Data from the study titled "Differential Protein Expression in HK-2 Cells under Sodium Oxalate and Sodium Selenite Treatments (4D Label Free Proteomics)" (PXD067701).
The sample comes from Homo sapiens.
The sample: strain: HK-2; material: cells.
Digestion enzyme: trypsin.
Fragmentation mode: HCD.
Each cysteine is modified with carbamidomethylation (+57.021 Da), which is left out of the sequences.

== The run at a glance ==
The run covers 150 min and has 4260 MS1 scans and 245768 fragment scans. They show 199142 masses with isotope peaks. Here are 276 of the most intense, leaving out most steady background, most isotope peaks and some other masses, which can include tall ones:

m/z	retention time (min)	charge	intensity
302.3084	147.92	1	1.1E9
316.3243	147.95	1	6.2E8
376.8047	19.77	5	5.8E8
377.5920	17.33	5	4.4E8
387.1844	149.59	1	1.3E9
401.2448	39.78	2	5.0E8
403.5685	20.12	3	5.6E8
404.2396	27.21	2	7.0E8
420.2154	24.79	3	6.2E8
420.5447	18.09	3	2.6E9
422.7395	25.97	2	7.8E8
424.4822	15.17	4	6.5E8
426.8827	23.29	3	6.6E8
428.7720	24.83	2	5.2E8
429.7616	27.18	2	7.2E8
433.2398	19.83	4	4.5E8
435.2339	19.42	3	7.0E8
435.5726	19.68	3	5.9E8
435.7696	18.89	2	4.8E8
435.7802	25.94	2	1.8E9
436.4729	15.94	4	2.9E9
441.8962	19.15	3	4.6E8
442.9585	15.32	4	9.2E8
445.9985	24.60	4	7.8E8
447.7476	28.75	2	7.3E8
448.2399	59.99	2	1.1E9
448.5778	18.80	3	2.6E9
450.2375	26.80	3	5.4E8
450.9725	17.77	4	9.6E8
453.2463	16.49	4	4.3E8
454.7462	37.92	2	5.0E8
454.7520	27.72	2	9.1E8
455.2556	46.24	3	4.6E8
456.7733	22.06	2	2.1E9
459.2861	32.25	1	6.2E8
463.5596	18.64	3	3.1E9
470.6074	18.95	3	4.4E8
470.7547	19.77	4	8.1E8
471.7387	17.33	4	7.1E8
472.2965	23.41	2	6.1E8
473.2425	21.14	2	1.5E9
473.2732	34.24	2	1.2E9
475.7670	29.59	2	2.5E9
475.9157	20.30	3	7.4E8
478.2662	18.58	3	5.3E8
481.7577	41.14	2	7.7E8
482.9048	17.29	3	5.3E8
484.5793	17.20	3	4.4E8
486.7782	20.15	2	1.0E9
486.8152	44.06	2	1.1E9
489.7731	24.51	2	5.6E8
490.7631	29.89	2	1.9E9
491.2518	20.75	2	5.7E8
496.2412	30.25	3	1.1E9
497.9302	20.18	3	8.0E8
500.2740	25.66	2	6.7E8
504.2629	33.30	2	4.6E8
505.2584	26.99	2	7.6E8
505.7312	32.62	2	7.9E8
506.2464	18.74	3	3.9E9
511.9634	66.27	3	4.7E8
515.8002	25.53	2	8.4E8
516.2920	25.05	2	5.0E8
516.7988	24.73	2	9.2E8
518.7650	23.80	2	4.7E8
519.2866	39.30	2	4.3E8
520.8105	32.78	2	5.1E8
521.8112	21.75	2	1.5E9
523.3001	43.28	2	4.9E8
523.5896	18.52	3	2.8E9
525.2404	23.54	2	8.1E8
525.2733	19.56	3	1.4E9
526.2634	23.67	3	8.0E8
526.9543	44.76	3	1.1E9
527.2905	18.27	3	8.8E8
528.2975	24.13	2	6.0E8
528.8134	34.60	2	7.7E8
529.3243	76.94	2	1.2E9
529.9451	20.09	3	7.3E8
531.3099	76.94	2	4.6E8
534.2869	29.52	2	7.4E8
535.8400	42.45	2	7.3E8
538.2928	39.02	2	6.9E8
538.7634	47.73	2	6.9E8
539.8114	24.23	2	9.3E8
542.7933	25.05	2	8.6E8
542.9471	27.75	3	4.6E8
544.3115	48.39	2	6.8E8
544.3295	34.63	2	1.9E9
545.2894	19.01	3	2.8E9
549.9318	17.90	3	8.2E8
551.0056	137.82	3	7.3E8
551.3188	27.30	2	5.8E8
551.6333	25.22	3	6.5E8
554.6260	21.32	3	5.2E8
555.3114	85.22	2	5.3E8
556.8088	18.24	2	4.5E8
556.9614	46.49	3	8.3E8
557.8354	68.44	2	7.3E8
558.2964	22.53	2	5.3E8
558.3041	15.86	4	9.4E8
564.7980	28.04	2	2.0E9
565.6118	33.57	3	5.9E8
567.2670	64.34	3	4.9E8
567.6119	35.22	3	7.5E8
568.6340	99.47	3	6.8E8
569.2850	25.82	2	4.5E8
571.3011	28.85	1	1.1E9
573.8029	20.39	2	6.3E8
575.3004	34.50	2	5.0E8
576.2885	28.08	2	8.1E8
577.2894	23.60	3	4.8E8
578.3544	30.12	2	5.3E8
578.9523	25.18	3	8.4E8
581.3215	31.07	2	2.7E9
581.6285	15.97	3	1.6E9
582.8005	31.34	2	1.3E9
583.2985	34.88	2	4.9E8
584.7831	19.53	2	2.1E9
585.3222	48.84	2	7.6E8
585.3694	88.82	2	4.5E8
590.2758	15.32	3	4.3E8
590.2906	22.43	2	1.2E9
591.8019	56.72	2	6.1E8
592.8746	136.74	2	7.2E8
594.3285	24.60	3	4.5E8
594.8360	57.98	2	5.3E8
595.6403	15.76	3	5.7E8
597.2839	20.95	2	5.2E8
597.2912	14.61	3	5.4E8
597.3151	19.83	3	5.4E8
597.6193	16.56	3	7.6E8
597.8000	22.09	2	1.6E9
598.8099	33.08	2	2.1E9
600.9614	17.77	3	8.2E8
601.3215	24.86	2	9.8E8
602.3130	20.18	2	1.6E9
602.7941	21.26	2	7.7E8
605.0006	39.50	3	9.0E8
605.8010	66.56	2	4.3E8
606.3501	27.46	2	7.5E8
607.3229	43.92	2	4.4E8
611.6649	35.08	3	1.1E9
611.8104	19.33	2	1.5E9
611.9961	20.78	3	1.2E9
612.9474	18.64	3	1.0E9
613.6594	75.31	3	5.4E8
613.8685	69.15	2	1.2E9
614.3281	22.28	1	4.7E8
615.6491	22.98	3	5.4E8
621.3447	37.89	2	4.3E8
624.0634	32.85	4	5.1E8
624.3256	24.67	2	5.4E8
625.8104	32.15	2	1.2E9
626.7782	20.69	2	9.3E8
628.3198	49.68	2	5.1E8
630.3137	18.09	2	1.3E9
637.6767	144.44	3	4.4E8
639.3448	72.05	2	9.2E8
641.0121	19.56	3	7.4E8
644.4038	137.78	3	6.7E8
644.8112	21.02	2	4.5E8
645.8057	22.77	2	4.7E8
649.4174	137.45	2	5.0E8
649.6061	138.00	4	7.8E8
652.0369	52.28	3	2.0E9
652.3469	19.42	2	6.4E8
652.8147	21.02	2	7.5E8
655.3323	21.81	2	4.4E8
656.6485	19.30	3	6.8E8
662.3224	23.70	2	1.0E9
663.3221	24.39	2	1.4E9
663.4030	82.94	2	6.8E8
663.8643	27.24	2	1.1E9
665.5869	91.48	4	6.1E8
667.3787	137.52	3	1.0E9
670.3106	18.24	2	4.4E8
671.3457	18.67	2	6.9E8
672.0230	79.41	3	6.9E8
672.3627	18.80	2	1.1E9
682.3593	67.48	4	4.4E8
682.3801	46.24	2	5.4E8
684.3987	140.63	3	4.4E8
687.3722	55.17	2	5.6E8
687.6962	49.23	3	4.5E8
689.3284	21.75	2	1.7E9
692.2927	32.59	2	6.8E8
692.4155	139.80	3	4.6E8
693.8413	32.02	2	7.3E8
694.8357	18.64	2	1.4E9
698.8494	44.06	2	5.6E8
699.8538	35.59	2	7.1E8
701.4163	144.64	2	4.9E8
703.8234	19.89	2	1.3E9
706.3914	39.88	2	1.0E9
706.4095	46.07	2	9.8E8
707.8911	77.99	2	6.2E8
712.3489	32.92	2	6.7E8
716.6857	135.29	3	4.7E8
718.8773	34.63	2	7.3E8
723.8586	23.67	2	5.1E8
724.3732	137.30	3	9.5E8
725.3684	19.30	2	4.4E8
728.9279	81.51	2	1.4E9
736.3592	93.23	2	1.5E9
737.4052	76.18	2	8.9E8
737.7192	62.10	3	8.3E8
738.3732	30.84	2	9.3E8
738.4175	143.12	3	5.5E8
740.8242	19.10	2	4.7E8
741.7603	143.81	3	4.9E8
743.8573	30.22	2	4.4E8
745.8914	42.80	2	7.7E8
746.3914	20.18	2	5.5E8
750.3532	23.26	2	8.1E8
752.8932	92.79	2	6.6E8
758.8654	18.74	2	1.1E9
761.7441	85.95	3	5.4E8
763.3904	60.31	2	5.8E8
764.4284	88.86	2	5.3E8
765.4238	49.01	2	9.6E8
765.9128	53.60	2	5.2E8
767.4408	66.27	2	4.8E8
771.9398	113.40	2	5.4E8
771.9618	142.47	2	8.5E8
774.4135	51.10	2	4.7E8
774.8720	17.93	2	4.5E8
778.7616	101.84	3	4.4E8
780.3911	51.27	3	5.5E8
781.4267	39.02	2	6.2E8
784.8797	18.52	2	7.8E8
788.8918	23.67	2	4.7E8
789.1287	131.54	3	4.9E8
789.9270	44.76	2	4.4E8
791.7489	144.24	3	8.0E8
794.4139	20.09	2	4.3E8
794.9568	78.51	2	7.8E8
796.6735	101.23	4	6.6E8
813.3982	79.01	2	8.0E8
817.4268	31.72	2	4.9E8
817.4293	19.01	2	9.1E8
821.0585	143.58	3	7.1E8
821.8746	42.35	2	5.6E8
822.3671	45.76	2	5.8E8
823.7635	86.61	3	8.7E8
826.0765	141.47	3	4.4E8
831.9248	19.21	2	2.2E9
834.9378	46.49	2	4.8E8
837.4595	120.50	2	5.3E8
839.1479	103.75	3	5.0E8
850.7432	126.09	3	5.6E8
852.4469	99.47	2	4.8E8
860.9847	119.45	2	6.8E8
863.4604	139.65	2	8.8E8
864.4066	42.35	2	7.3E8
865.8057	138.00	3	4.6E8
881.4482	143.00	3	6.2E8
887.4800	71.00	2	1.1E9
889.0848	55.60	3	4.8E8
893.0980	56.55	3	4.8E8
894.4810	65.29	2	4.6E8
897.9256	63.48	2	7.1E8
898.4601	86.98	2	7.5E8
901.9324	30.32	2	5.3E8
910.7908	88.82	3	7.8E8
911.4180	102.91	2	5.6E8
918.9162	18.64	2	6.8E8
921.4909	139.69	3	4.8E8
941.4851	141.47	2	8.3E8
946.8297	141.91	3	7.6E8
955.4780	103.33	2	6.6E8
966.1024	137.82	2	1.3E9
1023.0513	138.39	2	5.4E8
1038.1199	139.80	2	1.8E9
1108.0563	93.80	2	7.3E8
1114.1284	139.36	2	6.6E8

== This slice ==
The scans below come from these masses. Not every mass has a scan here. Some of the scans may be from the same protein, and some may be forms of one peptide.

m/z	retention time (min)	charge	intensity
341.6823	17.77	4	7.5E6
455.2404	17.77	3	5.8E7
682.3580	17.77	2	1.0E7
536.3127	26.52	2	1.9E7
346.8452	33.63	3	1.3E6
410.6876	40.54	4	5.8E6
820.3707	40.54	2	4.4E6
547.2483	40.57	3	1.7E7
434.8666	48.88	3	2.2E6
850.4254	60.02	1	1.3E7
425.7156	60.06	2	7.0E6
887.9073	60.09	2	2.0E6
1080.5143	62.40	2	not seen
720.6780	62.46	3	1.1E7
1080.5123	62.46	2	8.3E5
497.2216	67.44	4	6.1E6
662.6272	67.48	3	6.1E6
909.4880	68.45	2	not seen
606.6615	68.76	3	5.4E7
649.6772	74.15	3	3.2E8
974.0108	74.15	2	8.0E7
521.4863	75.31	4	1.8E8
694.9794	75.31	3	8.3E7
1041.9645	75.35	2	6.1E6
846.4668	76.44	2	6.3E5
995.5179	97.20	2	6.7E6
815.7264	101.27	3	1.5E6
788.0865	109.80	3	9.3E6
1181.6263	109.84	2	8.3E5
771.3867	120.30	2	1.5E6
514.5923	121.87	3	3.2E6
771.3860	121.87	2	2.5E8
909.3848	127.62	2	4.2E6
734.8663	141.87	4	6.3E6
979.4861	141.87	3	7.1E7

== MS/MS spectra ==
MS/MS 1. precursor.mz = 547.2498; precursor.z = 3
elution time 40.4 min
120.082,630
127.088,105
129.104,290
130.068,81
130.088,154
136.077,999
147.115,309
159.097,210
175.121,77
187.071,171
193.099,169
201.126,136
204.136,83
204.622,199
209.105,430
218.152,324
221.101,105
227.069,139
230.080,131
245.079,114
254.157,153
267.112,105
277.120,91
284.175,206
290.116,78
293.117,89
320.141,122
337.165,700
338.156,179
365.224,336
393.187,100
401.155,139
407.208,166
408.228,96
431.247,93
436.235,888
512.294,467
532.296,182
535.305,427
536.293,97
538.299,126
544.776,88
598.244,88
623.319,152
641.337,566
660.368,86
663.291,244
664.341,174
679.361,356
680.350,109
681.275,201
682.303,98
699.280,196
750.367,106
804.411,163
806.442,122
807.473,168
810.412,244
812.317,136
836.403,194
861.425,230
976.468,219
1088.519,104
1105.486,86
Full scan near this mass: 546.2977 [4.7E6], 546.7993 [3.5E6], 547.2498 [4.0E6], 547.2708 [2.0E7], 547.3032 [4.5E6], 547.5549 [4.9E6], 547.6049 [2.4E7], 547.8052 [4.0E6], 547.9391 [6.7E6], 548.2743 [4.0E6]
Top hit: EHAMETMMFTFHK - 99%
Source protein: Protein S100-A10 (S100A10, P60903)
Fragment ions:
- y1, 147.12
- y2, 284.18
- y3, 431.25
- y4, 532.30
- y5, 679.36
- y6, 810.41
- b2, 267.11
- b3, 338.16
- b5, 598.24
- b6, 699.28
- y1-H2O, 129.10
- y1-NH3, 130.09
- b3-H2O, 320.14
- b6-H2O, 681.28
- b7-H2O, 812.32
- immonium F, 120.08

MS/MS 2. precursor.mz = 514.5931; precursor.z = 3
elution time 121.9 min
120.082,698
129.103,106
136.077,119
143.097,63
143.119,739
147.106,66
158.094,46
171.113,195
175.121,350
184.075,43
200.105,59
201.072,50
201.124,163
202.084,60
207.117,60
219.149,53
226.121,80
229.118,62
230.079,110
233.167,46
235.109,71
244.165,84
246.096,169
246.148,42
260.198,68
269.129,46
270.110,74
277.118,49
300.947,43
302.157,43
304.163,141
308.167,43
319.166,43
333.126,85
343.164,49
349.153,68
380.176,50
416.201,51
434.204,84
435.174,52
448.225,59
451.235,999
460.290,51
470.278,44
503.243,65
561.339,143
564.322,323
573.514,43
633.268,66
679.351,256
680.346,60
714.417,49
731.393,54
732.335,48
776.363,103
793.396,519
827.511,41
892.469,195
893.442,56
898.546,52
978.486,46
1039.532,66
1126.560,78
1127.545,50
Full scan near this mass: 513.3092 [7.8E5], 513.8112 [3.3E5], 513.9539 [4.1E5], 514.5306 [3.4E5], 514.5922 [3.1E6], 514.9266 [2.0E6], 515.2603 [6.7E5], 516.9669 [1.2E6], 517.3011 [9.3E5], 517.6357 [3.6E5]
Top hit: GIMNSFVNDIFER - 99%
Source protein: Histone H2B type 3-B (H2BC26, Q8N257) (or a close relative)
Fragment ions:
- y1, 175.12
- y2, 304.16
- y3, 451.24
- y3^2, 226.12
- y4, 564.32
- y5, 679.35
- y6, 793.40
- y7, 892.47
- y8, 1039.53
- y9, 1126.56
- b2, 171.11
- b3, 302.16
- b4, 416.20
- y1-NH3, 158.09
- y3-NH3, 434.20
- y6-NH3, 776.36
- b6-NH3, 633.27
- a2, 143.12
- int(NS-H2O), 184.08
- int(NS), 202.08
- int(SF-CO), 207.12
- int(ND), 230.08
- int(SF), 235.11
- int(MN), 246.10
- int(MNS), 333.13
- int(NDI), 343.16
- int(NSF), 349.15
- int(NSFV), 448.23
- immonium F, 120.08

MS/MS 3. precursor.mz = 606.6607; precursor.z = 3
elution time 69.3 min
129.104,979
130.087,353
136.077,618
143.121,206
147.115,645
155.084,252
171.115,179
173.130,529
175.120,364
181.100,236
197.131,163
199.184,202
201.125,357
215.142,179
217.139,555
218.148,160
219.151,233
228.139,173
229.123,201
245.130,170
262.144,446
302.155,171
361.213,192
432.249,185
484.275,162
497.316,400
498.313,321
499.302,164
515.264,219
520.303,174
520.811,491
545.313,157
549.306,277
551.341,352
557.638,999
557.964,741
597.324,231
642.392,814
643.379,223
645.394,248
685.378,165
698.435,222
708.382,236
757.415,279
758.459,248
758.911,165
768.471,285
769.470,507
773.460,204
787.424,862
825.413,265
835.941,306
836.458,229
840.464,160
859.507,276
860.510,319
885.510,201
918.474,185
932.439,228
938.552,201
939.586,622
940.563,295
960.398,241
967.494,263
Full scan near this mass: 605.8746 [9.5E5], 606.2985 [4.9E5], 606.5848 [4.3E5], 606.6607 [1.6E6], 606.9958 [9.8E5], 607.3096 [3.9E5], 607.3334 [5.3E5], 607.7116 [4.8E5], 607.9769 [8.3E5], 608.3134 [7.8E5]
Top hit: FPGFLENQKDPLAVDK - 99%
Source protein: Protein S100-A10 (S100A10, P60903)
Fragment ions:
- y1, 147.12
- y2, 262.14
- y3, 361.21
- y4, 432.25
- y6, 642.39
- y7, 757.42
- y8, 885.51
- y12^2, 685.38
- y13^2, 758.91
- y14^2, 787.42
- y15^2, 835.94
- y15^3, 557.64
- b2, 245.13
- b3, 302.16
- y1-H2O, 129.10
- y1-NH3, 130.09
- a2, 217.14

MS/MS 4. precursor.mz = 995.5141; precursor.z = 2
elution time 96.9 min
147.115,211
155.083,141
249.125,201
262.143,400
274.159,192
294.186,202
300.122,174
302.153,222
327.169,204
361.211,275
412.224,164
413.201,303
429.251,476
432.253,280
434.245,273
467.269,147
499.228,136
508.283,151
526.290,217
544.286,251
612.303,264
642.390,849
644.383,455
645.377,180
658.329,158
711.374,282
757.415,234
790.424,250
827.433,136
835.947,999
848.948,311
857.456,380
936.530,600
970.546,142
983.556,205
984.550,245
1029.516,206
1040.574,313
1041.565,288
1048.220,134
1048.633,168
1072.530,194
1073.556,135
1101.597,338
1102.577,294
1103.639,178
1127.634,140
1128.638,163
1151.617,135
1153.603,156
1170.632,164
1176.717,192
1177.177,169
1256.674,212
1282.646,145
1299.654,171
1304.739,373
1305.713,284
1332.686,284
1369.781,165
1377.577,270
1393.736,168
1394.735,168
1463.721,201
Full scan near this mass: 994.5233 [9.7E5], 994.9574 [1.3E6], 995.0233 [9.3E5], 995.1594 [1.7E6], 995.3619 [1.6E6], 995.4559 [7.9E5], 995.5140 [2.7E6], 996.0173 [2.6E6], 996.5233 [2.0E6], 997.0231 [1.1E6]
Compared with scan 3, this peptide measures about 172.05 Da heavier. Recurring here: scan 3's y1, y2, y3, y4, y6 and y7.
Top hit: EFPGFLENQK[Carbamyl]DPLAVDK - 85%; else something else - 15%
Source protein: Protein S100-A10 (S100A10, P60903)
Fragment ions:
- y1, 147.12
- y2, 262.14
- y3, 361.21
- y4, 432.25
- y6, 642.39
- y7, 757.42
- y10, 1170.63
- y11, 1299.65
- y15^2, 857.46
- y10-NH3, 1153.60
- y11-NH3, 1282.65
- y12-H2O, 1394.74
- y15-NH3^2, 848.95
- a2, 249.13
- int(FPG), 302.15
- int(PGFLE), 544.29
- int(PGFLEN), 658.33

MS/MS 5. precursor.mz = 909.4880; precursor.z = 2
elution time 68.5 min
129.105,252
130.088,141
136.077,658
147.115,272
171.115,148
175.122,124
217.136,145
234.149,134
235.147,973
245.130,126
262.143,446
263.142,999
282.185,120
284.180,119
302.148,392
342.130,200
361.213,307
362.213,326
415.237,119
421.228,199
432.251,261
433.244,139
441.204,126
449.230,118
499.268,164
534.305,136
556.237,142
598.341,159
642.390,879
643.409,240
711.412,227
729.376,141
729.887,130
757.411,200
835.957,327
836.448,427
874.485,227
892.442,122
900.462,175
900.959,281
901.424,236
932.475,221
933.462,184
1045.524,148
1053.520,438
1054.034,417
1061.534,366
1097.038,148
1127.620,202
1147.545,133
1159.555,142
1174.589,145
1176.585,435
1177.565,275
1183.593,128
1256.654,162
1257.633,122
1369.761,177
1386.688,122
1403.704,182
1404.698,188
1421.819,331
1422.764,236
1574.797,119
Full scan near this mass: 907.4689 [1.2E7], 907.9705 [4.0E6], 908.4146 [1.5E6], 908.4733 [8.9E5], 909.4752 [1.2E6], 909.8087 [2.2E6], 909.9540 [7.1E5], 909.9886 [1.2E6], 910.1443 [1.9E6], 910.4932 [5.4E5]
The same neutral mass as scan 3, in a different charge state. Recurring here: scan 3's b3, y1, y2, y3, y4, y6, y7 and y15^2.
Top hit: FPGFLENQKDPLAVDK - 99%
Source protein: Protein S100-A10 (S100A10, P60903)
Fragment ions:
- y1, 147.12
- y2, 262.14
- y3, 361.21
- y4, 432.25
- y6, 642.39
- y7, 757.41
- y10, 1127.62
- y11, 1256.65
- y12, 1369.76
- y15^2, 835.96
- b2, 245.13
- b3, 302.15
- b4, 449.23
- b8, 933.46
- b9, 1061.53
- b10, 1176.59
- b12, 1386.69
- b13^2, 729.38
- b15^2, 836.45
- y1-H2O, 129.11
- y1-NH3, 130.09
- b10-NH3, 1159.56
- a2, 217.14
- a4, 421.23
- precursor-H2O^2, 900.46
- precursor-NH3^2, 900.96
- int(PLA), 282.19
- int(PGFL), 415.24

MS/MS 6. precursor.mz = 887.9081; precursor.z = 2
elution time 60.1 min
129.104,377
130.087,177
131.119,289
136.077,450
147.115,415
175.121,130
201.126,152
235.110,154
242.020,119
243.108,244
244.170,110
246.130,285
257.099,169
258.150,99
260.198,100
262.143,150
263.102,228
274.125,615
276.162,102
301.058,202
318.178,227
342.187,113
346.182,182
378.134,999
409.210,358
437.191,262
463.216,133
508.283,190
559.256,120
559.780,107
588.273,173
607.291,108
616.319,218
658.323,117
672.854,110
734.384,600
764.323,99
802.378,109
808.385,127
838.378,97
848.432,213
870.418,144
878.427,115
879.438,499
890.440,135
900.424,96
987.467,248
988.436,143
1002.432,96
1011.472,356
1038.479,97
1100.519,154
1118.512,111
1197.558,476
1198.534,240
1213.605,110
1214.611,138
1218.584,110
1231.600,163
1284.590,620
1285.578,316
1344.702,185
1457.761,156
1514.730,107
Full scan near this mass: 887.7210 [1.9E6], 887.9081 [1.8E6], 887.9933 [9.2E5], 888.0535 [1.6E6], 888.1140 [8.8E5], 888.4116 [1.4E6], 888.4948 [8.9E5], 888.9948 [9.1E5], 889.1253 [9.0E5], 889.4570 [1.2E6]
Top hit: FDDLSGEYNPEVFDK - 99%
Source protein: Ribosomal RNA processing protein 36 homolog (RRP36, Q96EU6)
Fragment ions:
- y1, 147.12
- y2, 262.14
- y3, 409.21
- y4, 508.28
- y6, 734.38
- y7, 848.43
- y10, 1197.56
- y11, 1284.59
- b3, 378.13
- b7, 764.32
- y1-H2O, 129.10
- y1-NH3, 130.09
- a2, 235.11
- int(LSG), 258.15
- int(PEVFD), 588.27
- immonium Y, 136.08

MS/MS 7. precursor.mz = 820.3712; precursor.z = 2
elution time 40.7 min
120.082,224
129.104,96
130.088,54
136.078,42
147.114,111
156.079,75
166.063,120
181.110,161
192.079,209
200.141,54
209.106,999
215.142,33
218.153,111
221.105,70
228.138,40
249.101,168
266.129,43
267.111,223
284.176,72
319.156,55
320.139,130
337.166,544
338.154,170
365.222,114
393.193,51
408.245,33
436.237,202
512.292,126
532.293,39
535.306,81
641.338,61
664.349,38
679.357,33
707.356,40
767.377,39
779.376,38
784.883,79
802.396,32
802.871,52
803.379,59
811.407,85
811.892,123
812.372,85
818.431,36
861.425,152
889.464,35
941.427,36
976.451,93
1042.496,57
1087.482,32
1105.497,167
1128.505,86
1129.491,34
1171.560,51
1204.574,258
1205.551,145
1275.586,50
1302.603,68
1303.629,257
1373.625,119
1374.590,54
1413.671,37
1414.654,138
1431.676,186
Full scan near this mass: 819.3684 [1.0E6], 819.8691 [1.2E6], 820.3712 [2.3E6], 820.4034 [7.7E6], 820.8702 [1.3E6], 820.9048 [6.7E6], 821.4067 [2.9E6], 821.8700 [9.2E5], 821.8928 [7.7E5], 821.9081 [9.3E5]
The same neutral mass as scan 1, in a different charge state and at about the same time. Shared peaks include scan 1's b2, b3, y1, y2, y4 and y5.
Top hit: EHAMETMMFTFHK - 99%
Source protein: Protein S100-A10 (S100A10, P60903)
Fragment ions:
- y1, 147.11
- y2, 284.18
- y4, 532.29
- y5, 679.36
- y7, 941.43
- y8, 1042.50
- y9, 1171.56
- y10, 1302.60
- y11, 1373.63
- b2, 267.11
- b3, 338.15
- y1-H2O, 129.10
- y1-NH3, 130.09
- b2-H2O, 249.10
- b3-H2O, 320.14
- immonium F, 120.08

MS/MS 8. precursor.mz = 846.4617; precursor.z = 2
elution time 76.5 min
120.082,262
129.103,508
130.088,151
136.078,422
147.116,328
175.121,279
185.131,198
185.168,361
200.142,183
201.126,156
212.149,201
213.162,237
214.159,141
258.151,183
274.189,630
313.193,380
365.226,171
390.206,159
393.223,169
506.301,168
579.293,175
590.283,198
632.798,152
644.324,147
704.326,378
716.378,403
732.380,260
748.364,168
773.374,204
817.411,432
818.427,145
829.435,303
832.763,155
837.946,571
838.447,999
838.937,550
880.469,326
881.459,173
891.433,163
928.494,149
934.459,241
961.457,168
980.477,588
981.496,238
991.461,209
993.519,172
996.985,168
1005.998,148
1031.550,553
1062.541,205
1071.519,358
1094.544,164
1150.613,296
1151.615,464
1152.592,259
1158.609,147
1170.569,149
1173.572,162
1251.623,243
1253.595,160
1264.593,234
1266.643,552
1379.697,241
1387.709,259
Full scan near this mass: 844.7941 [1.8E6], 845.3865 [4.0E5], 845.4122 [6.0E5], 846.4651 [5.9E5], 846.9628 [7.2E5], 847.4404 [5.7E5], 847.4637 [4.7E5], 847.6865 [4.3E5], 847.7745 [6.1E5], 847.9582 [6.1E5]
Top hit: LAQIDGTLSTIEFQR - 99%
Source protein: Charged multivesicular body protein 4b (CHMP4B, Q9H444)
Fragment ions:
- y1, 175.12
- y4, 579.29
- y7, 880.47
- y8, 993.52
- y10, 1151.62
- y11, 1266.64
- y12, 1379.70
- b2, 185.13
- b3, 313.19
- b9-H2O, 881.46
- precursor-NH3^2, 837.95
- int(IEF), 390.21
- immonium F, 120.08
- precursor-NH3^2 iso1, 838.45

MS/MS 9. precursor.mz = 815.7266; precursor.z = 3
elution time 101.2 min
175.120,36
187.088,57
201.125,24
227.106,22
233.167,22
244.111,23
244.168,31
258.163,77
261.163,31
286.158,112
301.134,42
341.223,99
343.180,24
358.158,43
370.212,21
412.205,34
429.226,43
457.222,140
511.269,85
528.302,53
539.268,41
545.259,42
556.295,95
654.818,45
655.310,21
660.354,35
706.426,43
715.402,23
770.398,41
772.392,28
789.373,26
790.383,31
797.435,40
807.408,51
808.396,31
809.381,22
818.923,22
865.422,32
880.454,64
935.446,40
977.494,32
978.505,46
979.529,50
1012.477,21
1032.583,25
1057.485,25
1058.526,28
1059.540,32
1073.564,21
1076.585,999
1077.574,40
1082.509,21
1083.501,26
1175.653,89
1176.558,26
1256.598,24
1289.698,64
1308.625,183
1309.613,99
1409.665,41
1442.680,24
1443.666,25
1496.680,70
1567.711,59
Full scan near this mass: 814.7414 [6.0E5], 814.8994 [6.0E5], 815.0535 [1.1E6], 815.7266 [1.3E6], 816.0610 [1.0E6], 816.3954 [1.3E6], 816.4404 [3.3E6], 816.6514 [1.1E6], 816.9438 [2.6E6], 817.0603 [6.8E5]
Top hit: VWFGGSMLASTPEFYQVCHTK - 90%
Source protein: Actin-related protein 3 (ACTR3, P61158)
Fragment ions:
- y4, 545.26
- y6, 772.39
- y7, 935.45
- y8, 1082.51
- y10, 1308.63
- y10^2, 654.82
- y11, 1409.67
- y12, 1496.68
- y13, 1567.71
- b2, 286.16
- a2, 258.16

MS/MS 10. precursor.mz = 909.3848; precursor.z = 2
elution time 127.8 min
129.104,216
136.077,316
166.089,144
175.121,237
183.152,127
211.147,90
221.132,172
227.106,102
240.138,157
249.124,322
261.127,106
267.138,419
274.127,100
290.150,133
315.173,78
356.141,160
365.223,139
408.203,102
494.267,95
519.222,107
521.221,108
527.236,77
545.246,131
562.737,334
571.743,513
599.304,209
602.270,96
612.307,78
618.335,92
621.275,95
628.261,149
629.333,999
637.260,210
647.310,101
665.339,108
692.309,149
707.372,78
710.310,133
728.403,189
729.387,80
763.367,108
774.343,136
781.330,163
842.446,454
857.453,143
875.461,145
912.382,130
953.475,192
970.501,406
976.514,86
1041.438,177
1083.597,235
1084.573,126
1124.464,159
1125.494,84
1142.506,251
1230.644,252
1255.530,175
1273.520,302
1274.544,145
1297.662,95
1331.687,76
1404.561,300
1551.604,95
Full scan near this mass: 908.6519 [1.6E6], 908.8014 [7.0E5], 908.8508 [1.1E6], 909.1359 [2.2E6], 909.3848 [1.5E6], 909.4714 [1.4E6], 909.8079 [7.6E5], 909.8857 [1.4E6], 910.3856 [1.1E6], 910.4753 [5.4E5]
Top hit: PSQMEHAMETMMFTF - 99%
Source protein: Protein S100-A10 (S100A10, P60903)
Fragment ions:
- y1, 166.09
- y2, 267.14
- y4, 545.25
- b6, 710.31
- b7, 781.33
- b8, 912.38
- b9, 1041.44
- b9^2, 521.22
- b10^2, 571.74
- b11, 1273.52
- b11^2, 637.26
- b12, 1404.56
- y2-H2O, 249.12
- y4-H2O, 527.24
- b10-H2O, 1124.46
- b10-H2O^2, 562.74
- b11-H2O^2, 628.26

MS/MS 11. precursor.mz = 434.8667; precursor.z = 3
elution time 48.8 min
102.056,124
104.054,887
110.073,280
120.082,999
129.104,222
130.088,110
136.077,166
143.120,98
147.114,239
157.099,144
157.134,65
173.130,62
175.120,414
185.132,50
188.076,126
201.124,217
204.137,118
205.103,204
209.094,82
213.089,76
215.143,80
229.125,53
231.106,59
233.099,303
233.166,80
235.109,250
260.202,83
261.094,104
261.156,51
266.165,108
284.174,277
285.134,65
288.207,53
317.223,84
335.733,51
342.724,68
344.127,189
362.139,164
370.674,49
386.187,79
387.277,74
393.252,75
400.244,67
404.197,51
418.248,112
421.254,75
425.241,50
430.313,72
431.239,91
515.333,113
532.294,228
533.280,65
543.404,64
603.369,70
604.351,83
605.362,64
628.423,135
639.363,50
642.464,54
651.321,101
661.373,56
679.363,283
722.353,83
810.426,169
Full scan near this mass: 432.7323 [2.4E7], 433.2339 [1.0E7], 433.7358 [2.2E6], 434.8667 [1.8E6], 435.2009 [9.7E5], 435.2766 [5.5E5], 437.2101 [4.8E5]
Relative to scan 1, the neutral mass is about 337.15 Da lighter. Recurring here: that scan's y1, y2, y3, y4 and y5. Moved by the same mass: that scan's b5 to 261.09 (b2 here), b6 to 362.14 (b3 here).
Top hit: METMMFTFHK - 99%
Source protein: Protein S100-A10 (S100A10, P60903)
Fragment ions:
- y1, 147.11
- y2, 284.17
- y3, 431.24
- y4, 532.29
- y5, 679.36
- b2, 261.09
- b3, 362.14
- y1-H2O, 129.10
- y1-NH3, 130.09
- y2-H2O, 266.17
- b3-H2O, 344.13
- a2, 233.10
- int(TFH), 386.19
- immonium E, 102.06
- immonium M, 104.05
- immonium H, 110.07
- immonium F, 120.08

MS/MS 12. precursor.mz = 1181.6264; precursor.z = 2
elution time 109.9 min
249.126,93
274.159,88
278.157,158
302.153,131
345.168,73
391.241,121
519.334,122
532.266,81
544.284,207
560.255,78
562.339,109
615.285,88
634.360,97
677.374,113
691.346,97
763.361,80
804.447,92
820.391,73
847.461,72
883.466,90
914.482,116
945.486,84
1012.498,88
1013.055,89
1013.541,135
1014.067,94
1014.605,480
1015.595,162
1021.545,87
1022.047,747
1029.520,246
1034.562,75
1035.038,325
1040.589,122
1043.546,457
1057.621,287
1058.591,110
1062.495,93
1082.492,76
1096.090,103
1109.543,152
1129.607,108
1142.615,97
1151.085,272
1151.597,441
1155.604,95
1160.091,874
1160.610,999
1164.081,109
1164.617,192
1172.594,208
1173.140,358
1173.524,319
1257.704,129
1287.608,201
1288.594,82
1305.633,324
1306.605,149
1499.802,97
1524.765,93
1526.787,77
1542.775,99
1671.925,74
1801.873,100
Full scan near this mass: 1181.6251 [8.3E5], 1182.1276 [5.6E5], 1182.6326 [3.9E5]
Top hit: EFPGFLENQKDPLAVDK[Carbamyl]IMK - 65%; else something else - 35%
Source protein: Protein S100-A10 (S100A10, P60903), if the peptide is right
Fragment ions:
- y2, 278.16
- y3, 391.24
- y4, 562.34
- y5, 677.37
- y7, 847.46
- y9, 1057.62
- y18^2, 1043.55
- b6, 691.35
- b7, 820.39
- b9, 1062.50
- b11, 1305.63
- y9-NH3, 1040.59
- y10-NH3, 1155.60
- y18-H2O^2, 1034.56
- y18-NH3^2, 1035.04
- b5-H2O, 560.26
- b11-H2O, 1287.61
- b11-NH3, 1288.59
- a2, 249.13
- precursor-H2O^2, 1172.59
- int(FPG), 302.15

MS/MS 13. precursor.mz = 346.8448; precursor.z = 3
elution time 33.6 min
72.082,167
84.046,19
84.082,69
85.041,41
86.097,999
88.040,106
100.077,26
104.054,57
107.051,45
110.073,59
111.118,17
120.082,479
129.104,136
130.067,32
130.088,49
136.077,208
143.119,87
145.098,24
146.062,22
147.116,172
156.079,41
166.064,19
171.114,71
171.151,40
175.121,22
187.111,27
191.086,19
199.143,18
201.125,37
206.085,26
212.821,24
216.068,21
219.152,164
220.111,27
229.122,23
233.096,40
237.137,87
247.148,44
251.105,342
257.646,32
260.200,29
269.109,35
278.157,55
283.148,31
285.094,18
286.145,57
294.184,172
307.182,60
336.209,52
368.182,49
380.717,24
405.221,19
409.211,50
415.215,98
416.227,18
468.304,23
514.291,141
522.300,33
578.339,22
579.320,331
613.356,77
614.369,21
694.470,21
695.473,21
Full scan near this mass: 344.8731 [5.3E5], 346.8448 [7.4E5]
Top hit: DYFVVHMK - 85%; else something else - 15%
Source protein: Protein S100-A10 (S100A10, P60903)
Fragment ions:
- y1, 147.12
- y2, 278.16
- y3, 415.22
- y4, 514.29
- y4^2, 257.65
- y5, 613.36
- y5^2, 307.18
- y6^2, 380.72
- y1-H2O, 129.10
- y1-NH3, 130.09
- a1, 88.04
- a2, 251.11
- int(VVH), 336.21
- int(VHM), 368.18
- immonium V, 72.08
- immonium K-NH3, 84.08
- immonium M, 104.05
- immonium H, 110.07
- immonium F, 120.08
- immonium Y, 136.08

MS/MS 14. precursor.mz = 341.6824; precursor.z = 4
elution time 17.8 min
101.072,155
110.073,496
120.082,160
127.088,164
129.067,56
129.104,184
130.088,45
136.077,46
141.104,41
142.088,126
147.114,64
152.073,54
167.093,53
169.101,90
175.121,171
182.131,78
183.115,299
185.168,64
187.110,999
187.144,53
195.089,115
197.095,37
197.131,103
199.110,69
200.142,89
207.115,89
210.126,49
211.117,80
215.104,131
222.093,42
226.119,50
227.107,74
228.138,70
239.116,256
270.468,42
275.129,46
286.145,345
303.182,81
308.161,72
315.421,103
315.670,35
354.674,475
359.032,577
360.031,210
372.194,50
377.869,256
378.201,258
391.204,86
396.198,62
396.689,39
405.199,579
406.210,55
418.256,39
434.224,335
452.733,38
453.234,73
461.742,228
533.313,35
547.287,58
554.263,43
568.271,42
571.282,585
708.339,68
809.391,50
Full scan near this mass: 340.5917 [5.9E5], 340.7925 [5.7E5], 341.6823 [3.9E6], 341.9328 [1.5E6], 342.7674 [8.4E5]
Top hit: DVQVITHHMQR - 99%
Source protein: Actin-related protein 3 (ACTR3, P61158)
Fragment ions:
- y1, 175.12
- y2, 303.18
- y3, 434.22
- y4, 571.28
- y4^2, 286.15
- y5, 708.34
- y5^2, 354.67
- y6, 809.39
- y6^2, 405.20
- y6^3, 270.47
- y7^2, 461.74
- y7^3, 308.16
- b2, 215.10
- y4-NH3, 554.26
- y6-H2O^2, 396.20
- y6-NH3^2, 396.69
- y7-H2O^2, 452.73
- y7-NH3^2, 453.23
- b2-H2O, 197.10
- a2, 187.11
- int(VQ-CO), 200.14
- int(VQ), 228.14
- int(TH), 239.12
- int(HH), 275.13
- immonium Q, 101.07
- immonium H, 110.07

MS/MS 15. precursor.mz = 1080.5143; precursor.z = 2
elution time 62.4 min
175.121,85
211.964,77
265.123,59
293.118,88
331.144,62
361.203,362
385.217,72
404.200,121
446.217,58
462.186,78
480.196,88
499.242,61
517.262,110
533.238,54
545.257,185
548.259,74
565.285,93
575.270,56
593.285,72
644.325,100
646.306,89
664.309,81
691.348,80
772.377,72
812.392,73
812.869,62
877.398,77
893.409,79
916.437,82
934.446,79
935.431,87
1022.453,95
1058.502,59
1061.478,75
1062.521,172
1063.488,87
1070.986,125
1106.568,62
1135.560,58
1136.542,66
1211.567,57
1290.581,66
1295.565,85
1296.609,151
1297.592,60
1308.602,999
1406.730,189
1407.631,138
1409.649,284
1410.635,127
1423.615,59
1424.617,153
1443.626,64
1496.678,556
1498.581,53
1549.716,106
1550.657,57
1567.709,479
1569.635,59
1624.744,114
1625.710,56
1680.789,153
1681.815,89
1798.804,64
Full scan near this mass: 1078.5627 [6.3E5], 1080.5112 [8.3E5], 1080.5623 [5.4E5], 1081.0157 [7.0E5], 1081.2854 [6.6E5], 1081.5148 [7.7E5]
Compared with scan 9, the neutral mass is about 285.14 Da lighter. Recurring here: that scan's y4, y6, y7, y10, y11, y12 and y13.
Top hit: FGGSMLASTPEFYQVCHTK - 99%
Source protein: Actin-related protein 3 (ACTR3, P61158)
Fragment ions:
- y3, 385.22
- y4, 545.26
- y5, 644.33
- y6, 772.38
- y7, 935.43
- y9, 1211.57
- y10, 1308.60
- y11, 1409.65
- y12, 1496.68
- y13, 1567.71
- y14, 1680.79
- b5, 480.20
- b6, 593.29
- b7, 664.31
- y10-H2O, 1290.58
- y13-H2O, 1549.72
- b4-H2O, 331.14
- b5-H2O, 462.19
- b6-H2O, 575.27
- b7-H2O, 646.31

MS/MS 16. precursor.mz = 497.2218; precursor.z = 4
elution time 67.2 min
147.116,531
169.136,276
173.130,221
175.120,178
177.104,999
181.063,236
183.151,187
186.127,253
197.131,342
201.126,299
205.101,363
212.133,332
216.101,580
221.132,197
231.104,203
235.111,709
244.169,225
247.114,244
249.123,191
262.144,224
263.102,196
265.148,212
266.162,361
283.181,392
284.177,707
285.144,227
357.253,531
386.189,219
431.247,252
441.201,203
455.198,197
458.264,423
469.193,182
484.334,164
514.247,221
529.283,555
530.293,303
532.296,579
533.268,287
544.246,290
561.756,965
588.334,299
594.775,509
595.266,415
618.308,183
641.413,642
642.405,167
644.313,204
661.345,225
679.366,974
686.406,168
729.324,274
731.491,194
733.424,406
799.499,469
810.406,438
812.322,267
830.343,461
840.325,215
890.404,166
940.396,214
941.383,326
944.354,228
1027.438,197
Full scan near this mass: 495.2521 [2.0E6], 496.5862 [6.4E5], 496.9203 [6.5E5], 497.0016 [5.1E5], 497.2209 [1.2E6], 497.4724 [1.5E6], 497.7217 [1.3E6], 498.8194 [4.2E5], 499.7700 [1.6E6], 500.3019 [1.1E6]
Against scan 7, the neutral mass is about 346.13 Da heavier. Shared peaks include scan 7's y1, y2, y4 and y5.
Top hit: SQMEHAMETMMFTFHK - 90%
Source protein: Protein S100-A10 (S100A10, P60903)
Fragment ions:
- y1, 147.12
- y2, 284.18
- y3, 431.25
- y4, 532.30
- y5, 679.37
- y6, 810.41
- b2, 216.10
- y2-H2O, 266.16

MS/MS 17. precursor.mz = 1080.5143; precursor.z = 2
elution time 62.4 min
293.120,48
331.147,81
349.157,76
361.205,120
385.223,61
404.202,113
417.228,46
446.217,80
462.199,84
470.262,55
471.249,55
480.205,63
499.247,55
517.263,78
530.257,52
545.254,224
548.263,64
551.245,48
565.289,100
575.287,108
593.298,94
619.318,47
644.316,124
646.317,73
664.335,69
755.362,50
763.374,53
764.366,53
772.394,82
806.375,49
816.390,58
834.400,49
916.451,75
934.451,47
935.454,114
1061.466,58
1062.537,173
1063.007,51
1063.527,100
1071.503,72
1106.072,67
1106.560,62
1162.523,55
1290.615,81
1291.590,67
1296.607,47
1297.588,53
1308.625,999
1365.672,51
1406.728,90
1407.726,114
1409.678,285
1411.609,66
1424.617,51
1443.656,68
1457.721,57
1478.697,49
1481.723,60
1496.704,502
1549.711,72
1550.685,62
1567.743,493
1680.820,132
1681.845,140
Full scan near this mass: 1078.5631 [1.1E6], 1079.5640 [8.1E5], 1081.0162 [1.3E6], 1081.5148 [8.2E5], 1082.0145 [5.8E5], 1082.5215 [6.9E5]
The same precursor as scan 15 and at about the same time. Recurring here: that scan's y4, y5, y6, y10, y11, y12, y13 and y14.
Top hit: FGGSMLASTPEFYQVCHTK - 99%
Source protein: Actin-related protein 3 (ACTR3, P61158)
Fragment ions:
- y3, 385.22
- y4, 545.25
- y5, 644.32
- y6, 772.39
- y7, 935.45
- y10, 1308.63
- y11, 1409.68
- y12, 1496.70
- y13, 1567.74
- y14, 1680.82
- b4, 349.16
- b5, 480.21
- b7, 664.34
- y6-NH3, 755.36
- y10-H2O, 1290.62
- y10-NH3, 1291.59
- y12-H2O, 1478.70
- y13-H2O, 1549.71
- y13-NH3, 1550.69
- b4-H2O, 331.15
- b7-H2O, 646.32
- b9-H2O, 834.40
- precursor-H2O^2, 1071.50

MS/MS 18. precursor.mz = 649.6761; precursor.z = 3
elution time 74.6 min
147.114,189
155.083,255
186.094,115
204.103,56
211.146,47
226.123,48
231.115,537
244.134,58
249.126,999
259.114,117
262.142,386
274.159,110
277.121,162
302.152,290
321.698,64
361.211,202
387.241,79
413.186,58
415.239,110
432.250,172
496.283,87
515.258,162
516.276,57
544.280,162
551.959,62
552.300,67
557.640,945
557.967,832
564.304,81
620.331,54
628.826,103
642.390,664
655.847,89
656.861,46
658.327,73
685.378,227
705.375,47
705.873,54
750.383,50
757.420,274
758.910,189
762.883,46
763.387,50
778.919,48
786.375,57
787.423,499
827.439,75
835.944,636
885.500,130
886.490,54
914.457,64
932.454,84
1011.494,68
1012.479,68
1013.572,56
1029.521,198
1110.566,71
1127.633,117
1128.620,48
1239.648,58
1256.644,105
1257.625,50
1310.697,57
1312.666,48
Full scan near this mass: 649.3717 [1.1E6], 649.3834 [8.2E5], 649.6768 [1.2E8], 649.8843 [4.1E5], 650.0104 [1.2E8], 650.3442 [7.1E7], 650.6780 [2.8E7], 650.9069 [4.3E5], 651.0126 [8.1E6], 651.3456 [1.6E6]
Relative to scan 4, this peptide measures about 43.01 Da lighter. Recurring here: that scan's y1, y2, y3, y4, y6 and y7. Shifted by that mass, divided by the ion's charge: scan 4's y15^2 to 835.94.
Top hit: EFPGFLENQKDPLAVDK - 99%
Source protein: Protein S100-A10 (S100A10, P60903)
Fragment ions:
- y1, 147.11
- y2, 262.14
- y3, 361.21
- y4, 432.25
- y6, 642.39
- y6^2, 321.70
- y7, 757.42
- y9, 1013.57
- y10^2, 564.30
- y11^2, 628.83
- y12^2, 685.38
- y13^2, 758.91
- y14^2, 787.42
- y15^2, 835.94
- b2, 277.12
- y2-H2O, 244.13
- y11-NH3, 1239.65
- y14-NH3^2, 778.92
- y15-NH3^2, 827.44
- b2-H2O, 259.11
- b4-H2O, 413.19
- a2, 249.13
- int(PG), 155.08
- int(PL), 211.15
- int(FPG), 302.15
- int(PGFL), 415.24
- int(PLAVD), 496.28
- int(PGFLE), 544.28
- int(PGFLEN), 658.33

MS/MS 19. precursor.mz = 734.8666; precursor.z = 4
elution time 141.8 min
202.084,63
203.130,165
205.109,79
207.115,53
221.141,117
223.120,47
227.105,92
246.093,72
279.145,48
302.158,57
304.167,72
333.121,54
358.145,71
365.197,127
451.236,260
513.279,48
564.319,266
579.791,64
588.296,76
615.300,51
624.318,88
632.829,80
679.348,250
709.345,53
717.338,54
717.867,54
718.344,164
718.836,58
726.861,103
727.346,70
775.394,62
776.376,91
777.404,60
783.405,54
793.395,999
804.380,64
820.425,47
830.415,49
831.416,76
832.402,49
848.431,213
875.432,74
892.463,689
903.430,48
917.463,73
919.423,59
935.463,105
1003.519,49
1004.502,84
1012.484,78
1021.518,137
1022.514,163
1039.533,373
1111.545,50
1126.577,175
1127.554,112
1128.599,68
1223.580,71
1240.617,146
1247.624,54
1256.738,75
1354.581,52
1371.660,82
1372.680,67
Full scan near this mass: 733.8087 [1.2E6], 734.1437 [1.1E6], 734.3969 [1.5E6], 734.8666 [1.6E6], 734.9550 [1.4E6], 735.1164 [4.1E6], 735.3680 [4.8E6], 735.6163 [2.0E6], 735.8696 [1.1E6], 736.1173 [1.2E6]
Against scan 2, this peptide measures about 1394.68 Da heavier. The peaks in common include that scan's y2, y3, y4, y5, y6, y7, y8 and y9.
Top hit: QVHPDTGISSK[Carbamyl]AMGIMNSFVNDIFER - 85%; else something else - 15%
Source protein: Histone H2B type 3-B (H2BC26, Q8N257) (or a close relative)
Fragment ions:
- y2, 304.17
- y3, 451.24
- y4, 564.32
- y5, 679.35
- y6, 793.40
- y7, 892.46
- y8, 1039.53
- y9, 1126.58
- y10, 1240.62
- y11, 1371.66
- b3, 365.20
- b8, 848.43
- b9, 935.46
- b12^2, 632.83
- b14^2, 726.86
- b15^2, 783.41
- y6-H2O, 775.39
- y6-NH3, 776.38
- y7-NH3, 875.43
- y8-H2O, 1021.52
- y8-NH3, 1022.51
- y10-NH3, 1223.58
- b4-NH3^2, 223.12
- b7-H2O, 717.34
- b8-H2O, 830.42
- b8-NH3, 831.42
- b9-H2O, 917.46
- b10-H2O, 1004.50
- b11-H2O^2, 588.30
- b12-NH3, 1247.62
- b12-NH3^2, 624.32
- b14-NH3^2, 718.34
- b25-H2O^2, 1372.68
- int(NS), 202.08
- int(MN), 246.09
- int(MGI), 302.16

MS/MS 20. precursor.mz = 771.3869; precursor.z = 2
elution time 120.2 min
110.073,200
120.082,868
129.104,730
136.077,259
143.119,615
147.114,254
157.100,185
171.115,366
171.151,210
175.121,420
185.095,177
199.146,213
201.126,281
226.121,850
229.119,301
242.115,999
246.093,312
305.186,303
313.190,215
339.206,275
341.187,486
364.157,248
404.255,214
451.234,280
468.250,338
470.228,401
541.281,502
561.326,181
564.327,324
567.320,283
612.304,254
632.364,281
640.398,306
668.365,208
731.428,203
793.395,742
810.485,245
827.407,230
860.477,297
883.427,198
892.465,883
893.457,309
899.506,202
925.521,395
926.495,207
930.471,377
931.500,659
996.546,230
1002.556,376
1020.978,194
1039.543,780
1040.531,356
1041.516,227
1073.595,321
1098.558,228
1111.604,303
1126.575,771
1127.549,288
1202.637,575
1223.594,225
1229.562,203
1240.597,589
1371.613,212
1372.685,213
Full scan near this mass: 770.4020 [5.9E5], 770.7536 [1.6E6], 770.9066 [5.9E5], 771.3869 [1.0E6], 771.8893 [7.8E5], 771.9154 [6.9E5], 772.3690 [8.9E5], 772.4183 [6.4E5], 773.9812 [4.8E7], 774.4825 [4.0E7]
The same neutral mass as scan 2, in a different charge state, but 2 min earlier. Shared peaks include scan 2's b2, y1, y3, y4, y6, y7, y8 and y9.
Top hit: GIMNSFVNDIFER - 99%
Source protein: Histone H2B type 3-B (H2BC26, Q8N257) (or a close relative)
Fragment ions:
- y1, 175.12
- y3, 451.23
- y4, 564.33
- y6, 793.40
- y7, 892.47
- y8, 1039.54
- y9, 1126.58
- y10, 1240.60
- b2, 171.12
- y10-NH3, 1223.59
- y10-NH3^2, 612.30
- a2, 143.12
- immonium F, 120.08

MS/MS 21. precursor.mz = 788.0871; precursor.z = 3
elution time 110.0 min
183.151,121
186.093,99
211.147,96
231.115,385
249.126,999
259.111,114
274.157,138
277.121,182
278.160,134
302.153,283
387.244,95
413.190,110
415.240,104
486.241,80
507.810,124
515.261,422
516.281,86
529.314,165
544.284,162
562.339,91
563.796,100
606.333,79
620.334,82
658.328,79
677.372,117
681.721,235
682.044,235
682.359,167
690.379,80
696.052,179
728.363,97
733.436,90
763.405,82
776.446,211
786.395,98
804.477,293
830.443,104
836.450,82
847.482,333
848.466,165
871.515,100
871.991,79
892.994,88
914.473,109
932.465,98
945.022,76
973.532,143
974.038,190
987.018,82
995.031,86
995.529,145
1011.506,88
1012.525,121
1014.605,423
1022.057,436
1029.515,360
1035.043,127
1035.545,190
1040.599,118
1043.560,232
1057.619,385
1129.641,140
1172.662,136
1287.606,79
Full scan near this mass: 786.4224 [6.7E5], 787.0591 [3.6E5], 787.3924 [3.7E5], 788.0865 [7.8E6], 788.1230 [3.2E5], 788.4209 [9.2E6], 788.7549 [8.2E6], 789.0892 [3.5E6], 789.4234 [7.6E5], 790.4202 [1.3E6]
Top hit: EFPGFLENQKDPLAVDK[Carbamyl]IMK - 40%; else something else - 60%
Source protein: Protein S100-A10 (S100A10, P60903), if the peptide is right
Fragment ions:
- y2, 278.16
- y4, 562.34
- y5, 677.37
- y6, 776.45
- y7, 847.48
- y9, 1057.62
- y9^2, 529.31
- y14^2, 836.45
- y15^2, 892.99
- y17^2, 995.03
- y18^2, 1043.56
- b2, 277.12
- y7-NH3, 830.44
- y7-H2O^2, 415.24
- y9-NH3, 1040.60
- y13-NH3^2, 763.41
- y18-NH3^2, 1035.04
- b2-H2O, 259.11
- b4-H2O, 413.19
- b11-H2O, 1287.61
- a2, 249.13
- int(FPG), 302.15
- int(PGFLE), 544.28
- int(PGFLEN), 658.33
- y17^2 iso1, 995.53
- y18-NH3^2 iso1, 1035.55

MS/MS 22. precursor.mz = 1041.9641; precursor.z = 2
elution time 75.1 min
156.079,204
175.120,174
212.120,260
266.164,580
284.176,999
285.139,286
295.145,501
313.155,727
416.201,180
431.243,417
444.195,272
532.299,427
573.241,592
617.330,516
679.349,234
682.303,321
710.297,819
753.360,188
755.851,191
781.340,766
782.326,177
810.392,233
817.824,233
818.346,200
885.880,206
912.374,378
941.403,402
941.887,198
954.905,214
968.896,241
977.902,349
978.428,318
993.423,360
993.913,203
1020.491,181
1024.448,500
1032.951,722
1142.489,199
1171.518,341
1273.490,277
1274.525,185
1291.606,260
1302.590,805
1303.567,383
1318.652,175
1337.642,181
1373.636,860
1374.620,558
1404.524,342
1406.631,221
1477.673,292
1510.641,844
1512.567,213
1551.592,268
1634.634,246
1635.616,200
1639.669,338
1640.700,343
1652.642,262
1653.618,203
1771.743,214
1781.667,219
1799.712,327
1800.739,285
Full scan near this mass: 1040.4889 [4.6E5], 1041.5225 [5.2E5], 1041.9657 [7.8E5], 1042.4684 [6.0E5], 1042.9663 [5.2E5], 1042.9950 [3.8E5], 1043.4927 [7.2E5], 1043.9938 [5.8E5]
Against scan 16, this peptide measures about 97.06 Da heavier. Shared peaks include scan 16's y2, y3 and y6. Moved by the same mass: scan 16's b2 to 313.16 (b3 here).
Top hit: PSQMEHAMETMMFTFHK - 99%
Source protein: Protein S100-A10 (S100A10, P60903)
Fragment ions:
- y2, 284.18
- y3, 431.24
- y5, 679.35
- y6, 810.39
- y9, 1171.52
- y10, 1302.59
- y12, 1510.64
- y12^2, 755.85
- y14^2, 885.88
- y16^2, 993.42
- b3, 313.16
- b4, 444.20
- b5, 573.24
- b6, 710.30
- b7, 781.34
- b8, 912.37
- b11, 1273.49
- b12, 1404.52
- b13, 1551.59
- b14, 1652.64
- b15, 1799.71
- b16^2, 968.90
- y2-H2O, 266.16
- y15-NH3^2, 941.40
- b3-H2O, 295.15
- b14-H2O, 1634.63
- b14-NH3, 1635.62
- b14-H2O^2, 817.82
- a6, 682.30
- a15, 1771.74
- precursor-H2O^2, 1032.95

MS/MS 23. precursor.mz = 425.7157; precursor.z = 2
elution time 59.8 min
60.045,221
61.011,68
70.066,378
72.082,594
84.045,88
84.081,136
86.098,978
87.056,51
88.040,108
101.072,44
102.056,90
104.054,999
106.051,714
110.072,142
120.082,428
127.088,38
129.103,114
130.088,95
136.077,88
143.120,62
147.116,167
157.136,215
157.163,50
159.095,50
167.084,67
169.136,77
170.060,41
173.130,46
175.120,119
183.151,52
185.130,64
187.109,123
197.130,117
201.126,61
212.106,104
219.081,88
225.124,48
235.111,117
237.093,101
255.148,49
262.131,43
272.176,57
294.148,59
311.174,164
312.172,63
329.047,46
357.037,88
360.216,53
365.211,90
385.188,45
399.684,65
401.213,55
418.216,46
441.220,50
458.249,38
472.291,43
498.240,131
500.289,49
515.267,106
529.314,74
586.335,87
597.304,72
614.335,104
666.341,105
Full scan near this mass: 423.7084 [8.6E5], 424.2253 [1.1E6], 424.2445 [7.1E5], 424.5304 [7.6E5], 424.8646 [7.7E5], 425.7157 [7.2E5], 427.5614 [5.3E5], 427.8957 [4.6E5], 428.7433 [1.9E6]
Top hit: NPVFGVMS - 99%
Source protein: Actin-related protein 3 (ACTR3, P61158) (or a close relative)
Fragment ions:
- y1, 106.05
- y2, 237.09
- b2, 212.11
- b3, 311.17
- b4, 458.25
- b5, 515.27
- b6, 614.34
- y1-H2O, 88.04
- y2-H2O, 219.08
- b3-NH3, 294.15
- b4-NH3, 441.22
- b5-NH3, 498.24
- b6-NH3, 597.30
- a1, 87.06
- int(PV-CO), 169.14
- int(PV), 197.13
- int(PVFGV), 500.29
- immonium S, 60.05
- immonium P, 70.07
- immonium V, 72.08
- immonium M, 104.05
- immonium F, 120.08

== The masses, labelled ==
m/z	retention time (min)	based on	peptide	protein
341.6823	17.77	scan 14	DVQVITHHMQR	ACTR3
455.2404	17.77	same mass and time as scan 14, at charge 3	DVQVITHHMQR	ACTR3
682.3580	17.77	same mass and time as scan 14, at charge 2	DVQVITHHMQR	ACTR3
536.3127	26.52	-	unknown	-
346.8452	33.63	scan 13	DYFVVHMK	S100A10
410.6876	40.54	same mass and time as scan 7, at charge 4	EHAMETMMFTFHK	S100A10
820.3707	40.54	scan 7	EHAMETMMFTFHK	S100A10
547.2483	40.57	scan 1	EHAMETMMFTFHK	S100A10
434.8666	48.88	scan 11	METMMFTFHK	S100A10
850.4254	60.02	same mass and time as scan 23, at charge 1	NPVFGVMS	ACTR3 (or a close relative)
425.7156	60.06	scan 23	NPVFGVMS	ACTR3 (or a close relative)
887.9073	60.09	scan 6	FDDLSGEYNPEVFDK	RRP36
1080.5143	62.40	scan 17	FGGSMLASTPEFYQVCHTK	ACTR3
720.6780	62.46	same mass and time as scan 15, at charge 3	FGGSMLASTPEFYQVCHTK	ACTR3
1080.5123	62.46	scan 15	FGGSMLASTPEFYQVCHTK	ACTR3
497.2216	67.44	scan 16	SQMEHAMETMMFTFHK	S100A10
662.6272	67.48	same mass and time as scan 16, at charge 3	SQMEHAMETMMFTFHK	S100A10
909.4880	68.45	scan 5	FPGFLENQKDPLAVDK	S100A10
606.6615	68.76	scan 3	FPGFLENQKDPLAVDK	S100A10
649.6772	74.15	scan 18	EFPGFLENQKDPLAVDK	S100A10
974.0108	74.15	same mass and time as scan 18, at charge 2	EFPGFLENQKDPLAVDK	S100A10
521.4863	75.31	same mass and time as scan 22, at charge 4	PSQMEHAMETMMFTFHK	S100A10
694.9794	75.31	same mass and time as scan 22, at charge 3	PSQMEHAMETMMFTFHK	S100A10
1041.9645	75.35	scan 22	PSQMEHAMETMMFTFHK	S100A10
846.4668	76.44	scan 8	LAQIDGTLSTIEFQR	CHMP4B
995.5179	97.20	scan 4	EFPGFLENQK[Carbamyl]DPLAVDK	S100A10
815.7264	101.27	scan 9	VWFGGSMLASTPEFYQVCHTK	ACTR3
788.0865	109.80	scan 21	EFPGFLENQKDPLAVDK[Carbamyl]IMK (only a guess)	S100A10, if the peptide is right
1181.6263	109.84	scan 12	EFPGFLENQKDPLAVDK[Carbamyl]IMK (uncertain)	S100A10, if the peptide is right
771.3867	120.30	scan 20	GIMNSFVNDIFER	H2BC26 (or a close relative)
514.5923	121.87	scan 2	GIMNSFVNDIFER	H2BC26 (or a close relative)
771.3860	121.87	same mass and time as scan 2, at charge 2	GIMNSFVNDIFER	H2BC26 (or a close relative)
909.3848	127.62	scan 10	PSQMEHAMETMMFTF	S100A10
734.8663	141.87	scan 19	QVHPDTGISSK[Carbamyl]AMGIMNSFVNDIFER	H2BC26 (or a close relative)
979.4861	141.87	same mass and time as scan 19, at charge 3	QVHPDTGISSK[Carbamyl]AMGIMNSFVNDIFER	H2BC26 (or a close relative)

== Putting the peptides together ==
- Scans 1, 3, 4, 5, 7, 10, 11, 13, 16, 18 and 22: 8 peptides of Protein S100-A10 (S100A10, P60903). These scans cover residues 2-18, 38-54 and 85-92 of its 97 residues. Scans 12 and 21 may belong here too.
- Scans 2, 19 and 20: 2 peptides of Histone H2B type 3-B (H2BC26, Q8N257). These scans cover residues 48-73 of its 126 residues. Each could also come from a close relative.
- Scans 9, 14, 15, 17 and 23: 4 peptides of Actin-related protein 3 (ACTR3, P61158). These scans cover residues 364-374, 377-397 and 411-418 of its 418 residues. 1 of the peptides could also come from a close relative.